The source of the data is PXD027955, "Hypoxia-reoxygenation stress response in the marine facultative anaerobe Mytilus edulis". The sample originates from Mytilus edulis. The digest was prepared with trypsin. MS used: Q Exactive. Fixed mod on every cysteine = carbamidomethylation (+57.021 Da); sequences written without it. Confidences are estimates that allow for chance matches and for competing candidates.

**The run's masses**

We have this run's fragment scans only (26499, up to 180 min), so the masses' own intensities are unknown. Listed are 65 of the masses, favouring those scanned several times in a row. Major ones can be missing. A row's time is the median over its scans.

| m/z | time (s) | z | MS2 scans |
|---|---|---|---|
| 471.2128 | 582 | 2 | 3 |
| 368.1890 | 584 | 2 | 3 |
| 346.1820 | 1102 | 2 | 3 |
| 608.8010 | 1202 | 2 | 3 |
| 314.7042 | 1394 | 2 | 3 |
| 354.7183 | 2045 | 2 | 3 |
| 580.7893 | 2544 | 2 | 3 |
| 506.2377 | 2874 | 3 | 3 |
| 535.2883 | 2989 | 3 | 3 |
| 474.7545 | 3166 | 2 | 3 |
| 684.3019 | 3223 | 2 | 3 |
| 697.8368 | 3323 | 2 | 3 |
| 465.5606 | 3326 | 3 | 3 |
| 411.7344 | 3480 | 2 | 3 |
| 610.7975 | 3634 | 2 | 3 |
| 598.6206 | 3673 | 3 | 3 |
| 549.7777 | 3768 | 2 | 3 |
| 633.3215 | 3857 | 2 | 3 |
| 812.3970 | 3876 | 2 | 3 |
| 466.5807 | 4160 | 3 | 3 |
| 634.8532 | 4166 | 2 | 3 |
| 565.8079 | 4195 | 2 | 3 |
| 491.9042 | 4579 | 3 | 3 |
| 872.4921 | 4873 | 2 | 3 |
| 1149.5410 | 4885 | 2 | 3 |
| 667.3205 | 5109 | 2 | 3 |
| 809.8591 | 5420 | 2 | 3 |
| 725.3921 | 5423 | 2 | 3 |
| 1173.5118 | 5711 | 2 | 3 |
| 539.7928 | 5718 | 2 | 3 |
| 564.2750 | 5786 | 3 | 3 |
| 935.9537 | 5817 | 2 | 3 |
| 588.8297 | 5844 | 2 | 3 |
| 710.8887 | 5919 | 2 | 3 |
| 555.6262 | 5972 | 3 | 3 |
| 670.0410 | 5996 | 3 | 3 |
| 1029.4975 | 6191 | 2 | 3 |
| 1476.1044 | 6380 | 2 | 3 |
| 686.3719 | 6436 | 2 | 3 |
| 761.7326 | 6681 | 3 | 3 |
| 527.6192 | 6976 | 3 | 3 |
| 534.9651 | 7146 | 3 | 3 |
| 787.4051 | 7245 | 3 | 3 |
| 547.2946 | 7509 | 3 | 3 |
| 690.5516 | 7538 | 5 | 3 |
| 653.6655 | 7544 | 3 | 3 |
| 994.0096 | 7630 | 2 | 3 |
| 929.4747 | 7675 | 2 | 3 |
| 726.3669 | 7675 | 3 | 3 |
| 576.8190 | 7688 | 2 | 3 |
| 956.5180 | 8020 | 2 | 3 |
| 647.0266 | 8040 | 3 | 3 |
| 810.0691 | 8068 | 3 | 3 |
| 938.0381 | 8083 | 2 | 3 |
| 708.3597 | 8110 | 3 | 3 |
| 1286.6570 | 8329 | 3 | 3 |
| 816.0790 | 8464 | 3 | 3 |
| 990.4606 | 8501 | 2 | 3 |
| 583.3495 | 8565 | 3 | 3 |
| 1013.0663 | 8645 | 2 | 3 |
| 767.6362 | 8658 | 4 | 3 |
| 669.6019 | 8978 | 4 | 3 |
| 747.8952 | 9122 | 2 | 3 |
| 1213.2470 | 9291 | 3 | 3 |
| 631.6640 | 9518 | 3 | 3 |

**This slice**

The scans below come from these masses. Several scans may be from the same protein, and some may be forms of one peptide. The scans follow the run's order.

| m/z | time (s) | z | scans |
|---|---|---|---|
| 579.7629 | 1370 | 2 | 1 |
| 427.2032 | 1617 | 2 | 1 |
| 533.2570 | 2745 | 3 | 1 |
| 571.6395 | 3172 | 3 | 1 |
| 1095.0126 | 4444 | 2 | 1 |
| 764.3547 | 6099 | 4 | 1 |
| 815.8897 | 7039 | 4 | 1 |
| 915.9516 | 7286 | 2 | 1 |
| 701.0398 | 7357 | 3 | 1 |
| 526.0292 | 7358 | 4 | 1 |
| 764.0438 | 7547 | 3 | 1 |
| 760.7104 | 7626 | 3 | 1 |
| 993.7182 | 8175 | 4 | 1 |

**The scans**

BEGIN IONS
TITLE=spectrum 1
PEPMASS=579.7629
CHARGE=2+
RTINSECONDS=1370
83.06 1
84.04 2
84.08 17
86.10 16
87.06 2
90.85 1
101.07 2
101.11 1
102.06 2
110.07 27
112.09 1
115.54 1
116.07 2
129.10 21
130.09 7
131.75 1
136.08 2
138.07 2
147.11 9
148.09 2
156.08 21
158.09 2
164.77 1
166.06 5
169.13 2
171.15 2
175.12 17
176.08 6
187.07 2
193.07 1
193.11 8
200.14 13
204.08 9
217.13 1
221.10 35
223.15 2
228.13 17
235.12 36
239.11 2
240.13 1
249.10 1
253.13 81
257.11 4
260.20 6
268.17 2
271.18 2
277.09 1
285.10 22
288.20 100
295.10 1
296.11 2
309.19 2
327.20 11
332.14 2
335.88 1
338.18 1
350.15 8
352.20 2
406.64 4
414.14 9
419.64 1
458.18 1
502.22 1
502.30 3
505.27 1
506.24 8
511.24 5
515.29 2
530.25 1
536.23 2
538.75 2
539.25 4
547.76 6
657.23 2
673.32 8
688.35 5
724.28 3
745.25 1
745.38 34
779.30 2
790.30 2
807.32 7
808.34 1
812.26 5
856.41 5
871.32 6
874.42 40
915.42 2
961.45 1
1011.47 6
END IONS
Peptide: M[Oxidation]HEGGEVDIR
How sure: 0.99
Protein: Protein farnesyltransferase subunit beta (MEDL_48015, A0A8S3U3K2)
Peaks accounted for:
m/z 288.20: y(2)
m/z 874.42: y(8)
m/z 221.10: b(2)-CH4SO
m/z 745.38: y(7)
m/z 110.07: imm. H
m/z 285.10: b(2)
m/z 175.12: y(1)
m/z 86.10: imm. L/I
m/z 414.14: b(3)
m/z 506.24: y(9)(2+)
m/z 350.15: b(3)-CH4SO
m/z 807.32: b(8)-CH4SO
m/z 547.76: p-CH4SO(2+)
m/z 871.32: b(8)
m/z 856.41: y(8)-H2O
m/z 257.11: a(2)
m/z 502.30: y(4)
m/z 84.04: imm. E-H2O
m/z 102.06: imm. E
m/z 271.18: y(2)-NH3
m/z 187.07: int EG
m/z 657.23: b(6)
m/z 158.09: y(1)-NH3
m/z 112.09: imm. R-NH3

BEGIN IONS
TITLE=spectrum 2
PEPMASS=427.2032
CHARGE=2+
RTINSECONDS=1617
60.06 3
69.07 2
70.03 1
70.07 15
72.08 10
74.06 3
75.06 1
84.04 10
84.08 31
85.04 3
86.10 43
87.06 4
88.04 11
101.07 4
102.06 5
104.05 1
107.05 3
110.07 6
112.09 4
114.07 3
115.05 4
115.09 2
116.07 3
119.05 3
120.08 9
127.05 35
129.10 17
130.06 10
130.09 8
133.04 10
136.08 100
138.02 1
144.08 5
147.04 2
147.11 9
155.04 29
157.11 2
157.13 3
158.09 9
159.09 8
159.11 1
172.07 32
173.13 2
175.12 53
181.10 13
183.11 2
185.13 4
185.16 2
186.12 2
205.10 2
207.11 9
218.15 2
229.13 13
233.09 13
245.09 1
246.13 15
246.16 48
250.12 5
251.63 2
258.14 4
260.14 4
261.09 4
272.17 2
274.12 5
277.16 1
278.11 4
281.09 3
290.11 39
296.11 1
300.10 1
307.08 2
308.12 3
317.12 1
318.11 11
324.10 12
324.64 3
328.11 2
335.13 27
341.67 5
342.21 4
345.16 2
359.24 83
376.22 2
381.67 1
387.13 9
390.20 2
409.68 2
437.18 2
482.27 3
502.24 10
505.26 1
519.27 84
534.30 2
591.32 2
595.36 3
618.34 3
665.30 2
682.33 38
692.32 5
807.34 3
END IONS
Peptide: GNYCIAR
How sure: 0.99
Protein: Apextrin C-terminal domain-containing protein (MEDL_28642, A0A8S3S184)
Peaks accounted for:
m/z 136.08: imm. Y
m/z 519.27: y(4)
m/z 359.24: y(3)
m/z 175.12: y(1)
m/z 246.16: y(2)
m/z 86.10: imm. L/I
m/z 682.33: y(5)
m/z 172.07: b(2)
m/z 155.04: b(2)-NH3
m/z 335.13: b(3)
m/z 246.13: int CI-CO
m/z 229.13: y(2)-NH3
m/z 324.10: int YC
m/z 318.11: b(3)-NH3
m/z 502.24: y(4)-NH3
m/z 133.04: imm. C(cam)
m/z 158.09: y(1)-NH3
m/z 274.12: int CI
m/z 144.08: a(2)
m/z 341.67: y(5)(2+)
m/z 250.12: int NY-CO
m/z 278.11: int NY
m/z 260.14: y(4)(2+)
m/z 112.09: imm. R-NH3
m/z 185.13: int IA
m/z 87.06: imm. N
m/z 342.21: y(3)-NH3
m/z 157.13: int IA-CO
m/z 157.11: y(1)-H2O
m/z 251.63: y(4)-NH3(2+)
m/z 665.30: y(5)-NH3
m/z 437.18: int YCI
m/z 345.16: int CIA
m/z 317.12: b(3)-H2O
m/z 296.11: int YC-CO

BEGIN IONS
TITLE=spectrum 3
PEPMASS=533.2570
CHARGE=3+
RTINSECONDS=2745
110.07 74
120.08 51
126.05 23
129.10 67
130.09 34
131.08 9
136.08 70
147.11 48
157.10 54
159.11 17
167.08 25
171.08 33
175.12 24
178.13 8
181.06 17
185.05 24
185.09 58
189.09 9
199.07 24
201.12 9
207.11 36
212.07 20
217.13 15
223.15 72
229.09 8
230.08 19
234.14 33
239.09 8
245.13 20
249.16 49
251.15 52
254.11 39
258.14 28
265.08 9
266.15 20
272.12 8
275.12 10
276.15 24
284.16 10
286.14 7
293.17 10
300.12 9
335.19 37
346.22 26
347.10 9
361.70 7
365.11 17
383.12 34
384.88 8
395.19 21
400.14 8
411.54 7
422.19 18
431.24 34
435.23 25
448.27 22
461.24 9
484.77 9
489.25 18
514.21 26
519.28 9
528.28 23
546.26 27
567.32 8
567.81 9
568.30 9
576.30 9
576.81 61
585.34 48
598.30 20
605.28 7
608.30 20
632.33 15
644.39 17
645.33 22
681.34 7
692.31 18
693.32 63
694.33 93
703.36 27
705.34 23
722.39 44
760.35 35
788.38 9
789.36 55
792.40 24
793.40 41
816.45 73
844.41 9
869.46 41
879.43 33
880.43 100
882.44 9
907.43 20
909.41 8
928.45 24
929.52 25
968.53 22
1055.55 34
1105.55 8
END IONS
Peptide: ESDNPSVFHHLTSK
How sure: 0.99
Protein: Copper amine oxidase catalytic domain-containing protein (MEDL_40113, A0A8S3T9J3)
Peaks accounted for:
m/z 110.07: imm. H
m/z 129.10: y(1)-H2O
m/z 576.81: y(10)(2+)
m/z 120.08: imm. F
m/z 585.34: y(5)
m/z 147.11: y(1)
m/z 722.39: y(6)
m/z 869.46: y(7)
m/z 335.19: y(3)
m/z 130.09: y(1)-NH3
m/z 1055.55: y(9)
m/z 234.14: y(2)
m/z 435.23: y(7)(2+)
m/z 199.07: b(2)-H2O
m/z 528.28: y(9)(2+)
m/z 705.34: int PSVFHH
m/z 448.27: y(4)
m/z 968.53: y(8)
m/z 266.15: int PSV-H2O
m/z 422.19: int FHH
m/z 284.16: int PSV
m/z 293.17: y(5)(2+)
m/z 567.81: y(10)-H2O(2+)
m/z 484.77: y(8)(2+)
m/z 189.09: a(2)
m/z 519.28: y(9)-H2O(2+)
m/z 567.32: y(5)-H2O
m/z 361.70: y(6)(2+)

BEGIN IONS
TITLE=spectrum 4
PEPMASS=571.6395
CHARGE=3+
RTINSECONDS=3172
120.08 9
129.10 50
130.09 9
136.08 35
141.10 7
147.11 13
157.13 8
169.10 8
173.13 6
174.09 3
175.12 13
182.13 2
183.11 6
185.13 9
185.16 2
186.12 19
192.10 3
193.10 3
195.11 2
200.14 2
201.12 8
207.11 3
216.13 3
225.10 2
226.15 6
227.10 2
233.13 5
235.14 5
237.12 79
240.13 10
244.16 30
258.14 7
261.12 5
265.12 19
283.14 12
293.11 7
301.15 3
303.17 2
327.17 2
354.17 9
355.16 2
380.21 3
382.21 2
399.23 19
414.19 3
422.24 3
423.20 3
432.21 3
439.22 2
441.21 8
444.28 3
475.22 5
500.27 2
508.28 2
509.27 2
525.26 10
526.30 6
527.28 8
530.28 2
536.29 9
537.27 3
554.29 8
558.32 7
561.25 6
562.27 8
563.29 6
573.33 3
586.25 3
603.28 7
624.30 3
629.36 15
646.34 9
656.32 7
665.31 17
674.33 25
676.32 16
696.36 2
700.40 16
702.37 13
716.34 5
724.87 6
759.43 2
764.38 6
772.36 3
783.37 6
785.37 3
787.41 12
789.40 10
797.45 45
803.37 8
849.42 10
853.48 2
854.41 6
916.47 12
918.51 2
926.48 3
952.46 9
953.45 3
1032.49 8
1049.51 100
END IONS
Peptide: ISSKEEIEPAANSLPK
How sure: 0.99
Protein: Protein farnesyltransferase subunit beta (MEDL_48015, A0A8S3U3K2)
Peaks accounted for:
m/z 129.10: y(1)-H2O
m/z 797.45: y(8)
m/z 244.16: y(2)
m/z 674.33: b(6)
m/z 399.23: y(8)(2+)
m/z 700.40: y(7)
m/z 629.36: y(6)
m/z 147.11: y(1)
m/z 916.47: b(8)
m/z 787.41: b(7)
m/z 240.13: int PAA
m/z 354.17: int PAAN
m/z 130.09: y(1)-NH3
m/z 646.34: a(6)
m/z 554.29: int PAANSL
m/z 201.12: b(2)
m/z 527.28: b(5)-H2O
m/z 441.21: int PAANS
m/z 656.32: b(6)-H2O
m/z 558.32: y(5)
m/z 173.13: a(2)
m/z 226.15: y(2)-H2O
m/z 183.11: b(2)-H2O
m/z 432.21: int SSKE
m/z 444.28: y(4)
m/z 303.17: int SSK
m/z 500.27: int KEEI

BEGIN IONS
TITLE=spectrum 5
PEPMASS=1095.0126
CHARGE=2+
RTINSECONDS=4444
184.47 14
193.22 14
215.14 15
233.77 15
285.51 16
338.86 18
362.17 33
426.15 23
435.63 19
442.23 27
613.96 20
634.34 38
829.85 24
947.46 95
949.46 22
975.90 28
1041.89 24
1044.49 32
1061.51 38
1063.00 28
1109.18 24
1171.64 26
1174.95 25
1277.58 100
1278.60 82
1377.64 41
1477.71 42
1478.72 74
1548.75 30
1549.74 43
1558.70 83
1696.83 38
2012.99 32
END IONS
Peptide: TLM[Oxidation]MFATVSENPSEKETEK at M+1
How sure: 0.90
Protein: LRP chaperone MESD,LDLR chaperone boca (MEDL_36422, A0A8S3SQF4)
Peaks accounted for:
m/z 1277.58: y(11)
m/z 947.46: y(8)
m/z 1478.72: y(13)+i
m/z 1549.74: y(14)+i
m/z 1477.71: y(13)
m/z 634.34: y(5)
m/z 1061.51: y(9)
m/z 362.17: b(3)
m/z 1044.49: y(9)-NH3
m/z 1548.75: y(14)
m/z 442.23: int PSEK
m/z 426.15: int M[Oxidation]MF
m/z 215.14: b(2)

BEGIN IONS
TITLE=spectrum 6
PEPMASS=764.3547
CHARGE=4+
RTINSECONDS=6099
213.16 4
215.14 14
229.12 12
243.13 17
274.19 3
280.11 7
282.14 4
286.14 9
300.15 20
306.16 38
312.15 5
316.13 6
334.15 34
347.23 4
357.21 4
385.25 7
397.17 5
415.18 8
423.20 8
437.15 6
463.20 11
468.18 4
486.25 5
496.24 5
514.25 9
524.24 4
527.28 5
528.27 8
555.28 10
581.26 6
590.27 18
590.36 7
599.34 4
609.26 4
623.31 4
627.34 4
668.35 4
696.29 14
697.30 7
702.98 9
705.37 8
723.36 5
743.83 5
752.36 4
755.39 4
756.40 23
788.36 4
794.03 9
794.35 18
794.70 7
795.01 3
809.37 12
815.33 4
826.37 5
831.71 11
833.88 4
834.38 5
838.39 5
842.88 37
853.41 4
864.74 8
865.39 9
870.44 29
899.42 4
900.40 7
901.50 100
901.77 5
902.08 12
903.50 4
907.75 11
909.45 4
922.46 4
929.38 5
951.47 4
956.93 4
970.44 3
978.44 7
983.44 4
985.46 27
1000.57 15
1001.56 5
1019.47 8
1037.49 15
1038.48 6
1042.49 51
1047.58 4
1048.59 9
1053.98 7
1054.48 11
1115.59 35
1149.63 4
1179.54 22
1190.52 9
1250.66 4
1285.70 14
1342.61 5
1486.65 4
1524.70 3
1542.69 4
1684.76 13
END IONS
Peptide: FWEVISGEHGIDPTGSYHGDNPNQLER
How sure: 0.99
Protein: Tubulin beta chain (MEDL_33024, A0A8S3SMX0)
Peaks accounted for:
m/z 1042.49: y(9)
m/z 306.16: a(2)
m/z 842.88: y(15)(2+)
m/z 334.15: b(2)
m/z 870.44: y(7)
m/z 985.46: y(8)
m/z 756.40: y(6)
m/z 1179.54: y(10)
m/z 590.27: y(10)(2+)
m/z 794.35: y(14)(2+)
m/z 243.13: int LE
m/z 215.14: int LE-CO
m/z 1684.76: y(15)
m/z 229.12: int EV
m/z 831.71: y(23)(3+)
m/z 1054.48: y(19)(2+)+i
m/z 463.20: b(3)
m/z 907.75: y(25)(3+)
m/z 702.98: y(19)(3+)
m/z 286.14: int GID
m/z 1190.52: y(22)(2+)
m/z 794.03: y(22)(3+)
m/z 423.20: int HGID
m/z 528.27: y(4)-NH3
m/z 864.74: y(24)(3+)
m/z 900.40: y(16)(2+)
m/z 1053.98: y(19)(2+)
m/z 316.13: int WE
m/z 581.26: y(10)-H2O(2+)
m/z 834.38: y(15)-NH3(2+)
m/z 1342.61: y(11)
m/z 527.28: y(4)-H2O
m/z 743.83: y(13)(2+)
m/z 853.41: y(7)-NH3
m/z 1486.65: y(13)
m/z 213.16: int VI
m/z 956.93: y(17)(2+)
m/z 357.21: int VISG
m/z 833.88: y(15)-H2O(2+)

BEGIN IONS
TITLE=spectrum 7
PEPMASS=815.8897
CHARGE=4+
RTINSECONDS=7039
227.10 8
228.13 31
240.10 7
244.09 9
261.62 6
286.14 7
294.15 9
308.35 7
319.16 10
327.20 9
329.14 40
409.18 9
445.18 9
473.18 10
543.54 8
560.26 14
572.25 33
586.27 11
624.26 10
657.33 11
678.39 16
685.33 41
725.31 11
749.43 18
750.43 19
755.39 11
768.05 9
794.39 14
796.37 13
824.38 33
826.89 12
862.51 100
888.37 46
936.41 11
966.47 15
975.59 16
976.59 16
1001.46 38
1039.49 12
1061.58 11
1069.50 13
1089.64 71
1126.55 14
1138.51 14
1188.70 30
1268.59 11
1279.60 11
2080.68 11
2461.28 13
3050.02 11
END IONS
Peptide: AEQIYDGHVLGPESIVVEGEHIYTGTM[Oxidation]DGK
How sure: 0.90
Protein: APMAP (MEDL_41583, A0A8S3T417)
Peaks accounted for:
m/z 888.37: y(8)
m/z 329.14: b(3)
m/z 1001.46: y(9)
m/z 824.38: y(8)-CH4SO
m/z 1138.51: y(10)
m/z 1126.55: b(10)
m/z 560.26: y(6)-CH4SO
m/z 1039.49: y(19)(2+)
m/z 725.31: y(7)
m/z 319.16: y(3)
m/z 624.26: y(6)
m/z 473.18: int YDGH
m/z 286.14: int VEG

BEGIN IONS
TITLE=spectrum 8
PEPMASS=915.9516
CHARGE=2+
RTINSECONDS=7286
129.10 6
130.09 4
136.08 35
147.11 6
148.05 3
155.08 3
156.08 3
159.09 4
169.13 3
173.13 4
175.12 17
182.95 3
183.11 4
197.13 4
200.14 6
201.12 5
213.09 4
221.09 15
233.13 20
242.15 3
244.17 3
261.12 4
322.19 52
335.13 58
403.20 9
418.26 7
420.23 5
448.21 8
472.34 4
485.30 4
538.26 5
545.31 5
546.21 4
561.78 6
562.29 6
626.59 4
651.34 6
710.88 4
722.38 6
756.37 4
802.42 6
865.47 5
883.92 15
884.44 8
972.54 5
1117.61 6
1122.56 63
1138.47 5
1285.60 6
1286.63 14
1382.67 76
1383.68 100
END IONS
Peptide: not identified

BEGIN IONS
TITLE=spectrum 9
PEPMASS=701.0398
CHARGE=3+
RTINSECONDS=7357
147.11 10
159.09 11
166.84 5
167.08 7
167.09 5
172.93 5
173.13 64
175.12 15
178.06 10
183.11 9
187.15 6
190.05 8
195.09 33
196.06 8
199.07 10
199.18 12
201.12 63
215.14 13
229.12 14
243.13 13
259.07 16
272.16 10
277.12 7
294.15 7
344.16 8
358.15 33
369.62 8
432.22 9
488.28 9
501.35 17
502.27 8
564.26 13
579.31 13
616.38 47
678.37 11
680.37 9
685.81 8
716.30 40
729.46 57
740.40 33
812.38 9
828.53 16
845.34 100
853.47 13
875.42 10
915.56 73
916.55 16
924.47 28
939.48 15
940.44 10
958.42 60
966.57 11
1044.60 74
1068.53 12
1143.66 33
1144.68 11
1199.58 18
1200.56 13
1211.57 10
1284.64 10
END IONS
Peptide: GHYTEGAELVESVIDVVRK
How sure: 0.90
Protein: Tubulin beta chain (MEDL_33024, A0A8S3SMX0)
Peaks accounted for:
m/z 845.34: b(8)
m/z 1044.60: y(9)
m/z 915.56: y(8)
m/z 201.12: int VE-CO
m/z 958.42: b(9)
m/z 729.46: y(6)
m/z 616.38: y(5)
m/z 716.30: b(7)
m/z 358.15: b(3)
m/z 195.09: b(2)
m/z 1143.66: y(10)
m/z 501.35: y(4)
m/z 828.53: y(7)
m/z 229.12: int VE
m/z 243.13: int EL
m/z 215.14: int EL-CO
m/z 147.11: y(1)
m/z 167.09: a(2)

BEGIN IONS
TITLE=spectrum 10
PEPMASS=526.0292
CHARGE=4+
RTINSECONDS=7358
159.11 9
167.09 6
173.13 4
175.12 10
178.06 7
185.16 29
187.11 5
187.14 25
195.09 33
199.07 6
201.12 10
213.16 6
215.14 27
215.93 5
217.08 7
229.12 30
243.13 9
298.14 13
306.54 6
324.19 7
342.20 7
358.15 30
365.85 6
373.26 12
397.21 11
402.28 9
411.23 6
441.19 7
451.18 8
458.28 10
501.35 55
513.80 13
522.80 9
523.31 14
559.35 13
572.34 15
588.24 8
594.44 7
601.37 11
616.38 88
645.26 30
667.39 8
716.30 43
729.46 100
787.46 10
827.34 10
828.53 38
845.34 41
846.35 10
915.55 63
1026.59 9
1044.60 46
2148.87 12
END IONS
The same neutral mass as scan 9, in a different charge state and at about the same time. The peaks in common include that scan's b(7), b(8), y(4), y(5), y(6), y(7), y(8) and y(9).
Peptide: GHYTEGAELVESVIDVVRK
How sure: 0.99
Protein: Tubulin beta chain (MEDL_33024, A0A8S3SMX0)
Peaks accounted for:
m/z 729.46: y(6)
m/z 616.38: y(5)
m/z 915.55: y(8)
m/z 501.35: y(4)
m/z 1044.60: y(9)
m/z 716.30: b(7)
m/z 845.34: b(8)
m/z 828.53: y(7)
m/z 195.09: b(2)
m/z 645.26: b(6)
m/z 229.12: int VE
m/z 358.15: b(3)
m/z 185.16: int LV-CO
m/z 215.14: int EL-CO
m/z 572.34: y(10)(2+)
m/z 513.80: y(9)-H2O(2+)
m/z 458.28: y(8)(2+)
m/z 201.12: int VE-CO
m/z 827.34: b(8)-H2O
m/z 522.80: y(9)(2+)
m/z 1026.59: y(9)-H2O
m/z 159.11: int SV-CO
m/z 402.28: y(3)
m/z 243.13: int EL
m/z 588.24: b(5)
m/z 451.18: int YTEG
m/z 342.20: int ELV
m/z 324.19: int ELV-H2O
m/z 441.19: b(4)-H2O
m/z 217.08: int ES
m/z 213.16: int LV
m/z 167.09: a(2)
m/z 199.07: int ES-H2O
m/z 187.11: int SV

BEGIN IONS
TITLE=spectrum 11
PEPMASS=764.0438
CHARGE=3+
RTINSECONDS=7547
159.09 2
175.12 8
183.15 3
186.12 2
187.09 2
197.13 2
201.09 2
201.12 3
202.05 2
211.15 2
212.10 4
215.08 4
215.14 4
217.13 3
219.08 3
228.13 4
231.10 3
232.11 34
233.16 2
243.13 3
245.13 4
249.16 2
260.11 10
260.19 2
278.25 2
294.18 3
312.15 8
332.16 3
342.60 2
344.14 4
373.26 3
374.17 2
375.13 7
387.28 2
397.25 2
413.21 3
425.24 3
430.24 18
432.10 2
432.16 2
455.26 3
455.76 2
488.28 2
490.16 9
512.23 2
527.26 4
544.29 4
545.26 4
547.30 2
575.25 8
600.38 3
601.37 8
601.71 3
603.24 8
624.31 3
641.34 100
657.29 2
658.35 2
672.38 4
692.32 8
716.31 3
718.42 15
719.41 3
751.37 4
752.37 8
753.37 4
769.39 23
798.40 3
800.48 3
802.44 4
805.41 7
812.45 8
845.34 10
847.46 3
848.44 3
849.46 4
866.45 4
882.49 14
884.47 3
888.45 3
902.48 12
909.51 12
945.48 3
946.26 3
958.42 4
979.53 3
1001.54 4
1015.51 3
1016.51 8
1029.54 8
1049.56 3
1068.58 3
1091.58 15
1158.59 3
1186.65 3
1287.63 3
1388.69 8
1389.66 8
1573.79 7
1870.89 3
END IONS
Peptide: CVDDLIGKTEEFLQPNPASR at M+1
How sure: 0.99
Protein: SH3GL (MEDL_37061, A0A8S3STT7)
Peaks accounted for:
m/z 641.34: y(6)
m/z 232.11: a(2)
m/z 769.39: y(7)
m/z 430.24: y(4)
m/z 260.11: b(2)
m/z 490.16: b(4)
m/z 175.12: y(1)
m/z 1029.54: y(9)
m/z 603.24: b(5)
m/z 752.37: y(7)-NH3
m/z 575.25: a(5)
m/z 1573.79: y(14)
m/z 375.13: b(3)
m/z 344.14: int DDL
m/z 527.26: y(5)-NH3
m/z 245.13: y(2)-NH3
m/z 544.29: y(5)
m/z 212.10: int PN
m/z 1158.59: y(10)
m/z 413.21: y(4)-NH3
m/z 1287.63: y(11)
m/z 624.31: y(6)-NH3
m/z 1015.51: y(18)(2+)
m/z 231.10: int TE
m/z 186.12: int GK

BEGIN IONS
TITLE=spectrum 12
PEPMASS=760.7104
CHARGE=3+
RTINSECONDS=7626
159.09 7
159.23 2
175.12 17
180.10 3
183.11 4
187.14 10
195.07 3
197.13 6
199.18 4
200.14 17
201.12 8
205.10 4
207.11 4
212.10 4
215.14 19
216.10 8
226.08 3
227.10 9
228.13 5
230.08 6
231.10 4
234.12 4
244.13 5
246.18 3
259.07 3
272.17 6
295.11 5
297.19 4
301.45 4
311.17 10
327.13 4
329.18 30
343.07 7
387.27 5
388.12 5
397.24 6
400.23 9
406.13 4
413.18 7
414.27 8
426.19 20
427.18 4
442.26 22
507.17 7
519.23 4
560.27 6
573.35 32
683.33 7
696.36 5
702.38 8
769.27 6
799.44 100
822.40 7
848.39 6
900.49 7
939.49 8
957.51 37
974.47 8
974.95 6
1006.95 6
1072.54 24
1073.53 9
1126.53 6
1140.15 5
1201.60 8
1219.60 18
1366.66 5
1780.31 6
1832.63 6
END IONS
Peptide: LTNIITEEM[Oxidation]FDGTPEWIVR
How sure: 0.99
Protein: Protein farnesyltransferase subunit beta (MEDL_48015, A0A8S3U3K2)
Peaks accounted for:
m/z 799.44: y(6)
m/z 957.51: y(8)
m/z 573.35: y(4)
m/z 329.18: b(3)
m/z 1072.54: y(9)
m/z 442.26: b(4)
m/z 215.14: b(2)
m/z 1219.60: y(10)
m/z 200.14: int NI-CO
m/z 175.12: y(1)
m/z 187.14: a(2)
m/z 311.17: b(3)-H2O
m/z 400.23: y(6)(2+)
m/z 227.10: int PE
m/z 1201.60: y(10)-H2O
m/z 414.27: a(4)
m/z 702.38: y(5)
m/z 216.10: int TN
m/z 159.09: imm. W
m/z 413.18: int PEW
m/z 507.17: int TEEM[Oxidation]
m/z 900.49: y(7)
m/z 197.13: b(2)-H2O
m/z 228.13: int NI
m/z 387.27: y(3)
m/z 231.10: int TE

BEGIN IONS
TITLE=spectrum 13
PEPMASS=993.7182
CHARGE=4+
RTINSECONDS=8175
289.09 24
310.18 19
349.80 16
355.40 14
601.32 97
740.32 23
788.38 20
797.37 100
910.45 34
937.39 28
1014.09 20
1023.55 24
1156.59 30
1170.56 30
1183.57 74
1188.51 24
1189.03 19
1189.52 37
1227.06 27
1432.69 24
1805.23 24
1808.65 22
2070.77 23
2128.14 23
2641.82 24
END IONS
Peptide: CQCDTGGFAGGPGQSAHLAPTYAAINALCILGTEEAYK at M+2
How sure: 0.55
Protein: Protein farnesyltransferase subunit beta (MEDL_48015, A0A8S3U3K2), if the peptide is right
Peaks accounted for:
m/z 797.37: y(7)
m/z 1183.57: y(10)
m/z 910.45: y(8)
m/z 1023.55: y(9)
m/z 1188.51: b(24)(2+)
m/z 289.09: b(2)
m/z 310.18: y(2)

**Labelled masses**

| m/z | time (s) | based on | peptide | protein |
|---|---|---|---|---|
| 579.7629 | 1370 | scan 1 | M[Oxidation]HEGGEVDIR | Protein farnesyltransferase subunit beta (A0A8S3U3K2) |
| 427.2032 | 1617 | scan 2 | GNYCIAR | Apextrin C-terminal domain-containing protein (A0A8S3S184) |
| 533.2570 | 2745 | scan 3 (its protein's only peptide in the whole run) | ESDNPSVFHHLTSK | Copper amine oxidase catalytic domain-containing protein (A0A8S3T9J3) (rests on one peptide) |
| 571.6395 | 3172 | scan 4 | ISSKEEIEPAANSLPK | Protein farnesyltransferase subunit beta (A0A8S3U3K2) |
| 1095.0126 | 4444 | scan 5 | TLM[Oxidation]MFATVSENPSEKETEK at M+1 | LRP chaperone MESD,LDLR chaperone boca (A0A8S3SQF4) |
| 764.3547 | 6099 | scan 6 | FWEVISGEHGIDPTGSYHGDNPNQLER | Tubulin beta chain (A0A8S3SMX0) |
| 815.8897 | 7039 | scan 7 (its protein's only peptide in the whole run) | AEQIYDGHVLGPESIVVEGEHIYTGTM[Oxidation]DGK | APMAP (A0A8S3T417) (rests on one peptide) |
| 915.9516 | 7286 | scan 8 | unlabelled | - |
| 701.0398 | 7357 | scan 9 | GHYTEGAELVESVIDVVRK | Tubulin beta chain (A0A8S3SMX0) |
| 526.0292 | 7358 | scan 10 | GHYTEGAELVESVIDVVRK | Tubulin beta chain (A0A8S3SMX0) |
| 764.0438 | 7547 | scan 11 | CVDDLIGKTEEFLQPNPASR at M+1 | SH3GL (A0A8S3STT7) |
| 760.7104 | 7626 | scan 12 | LTNIITEEM[Oxidation]FDGTPEWIVR | Protein farnesyltransferase subunit beta (A0A8S3U3K2) |
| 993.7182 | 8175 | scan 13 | CQCDTGGFAGGPGQSAHLAPTYAAINALCILGTEEAYK at M+2 (uncertain) | Protein farnesyltransferase subunit beta (A0A8S3U3K2), if the peptide is right |

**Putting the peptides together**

- Scans 1, 4 and 12: 3 peptides of Protein farnesyltransferase subunit beta (MEDL_48015, A0A8S3U3K2). These scans cover residues 46-61, 182-191 and 202-220 of its 410 residues. Scan 13 may belong here too.
- Scans 6, 9 and 10: 2 peptides of Tubulin beta chain (MEDL_33024, A0A8S3SMX0). These scans cover residues 20-46 and 104-122 of its 451 residues.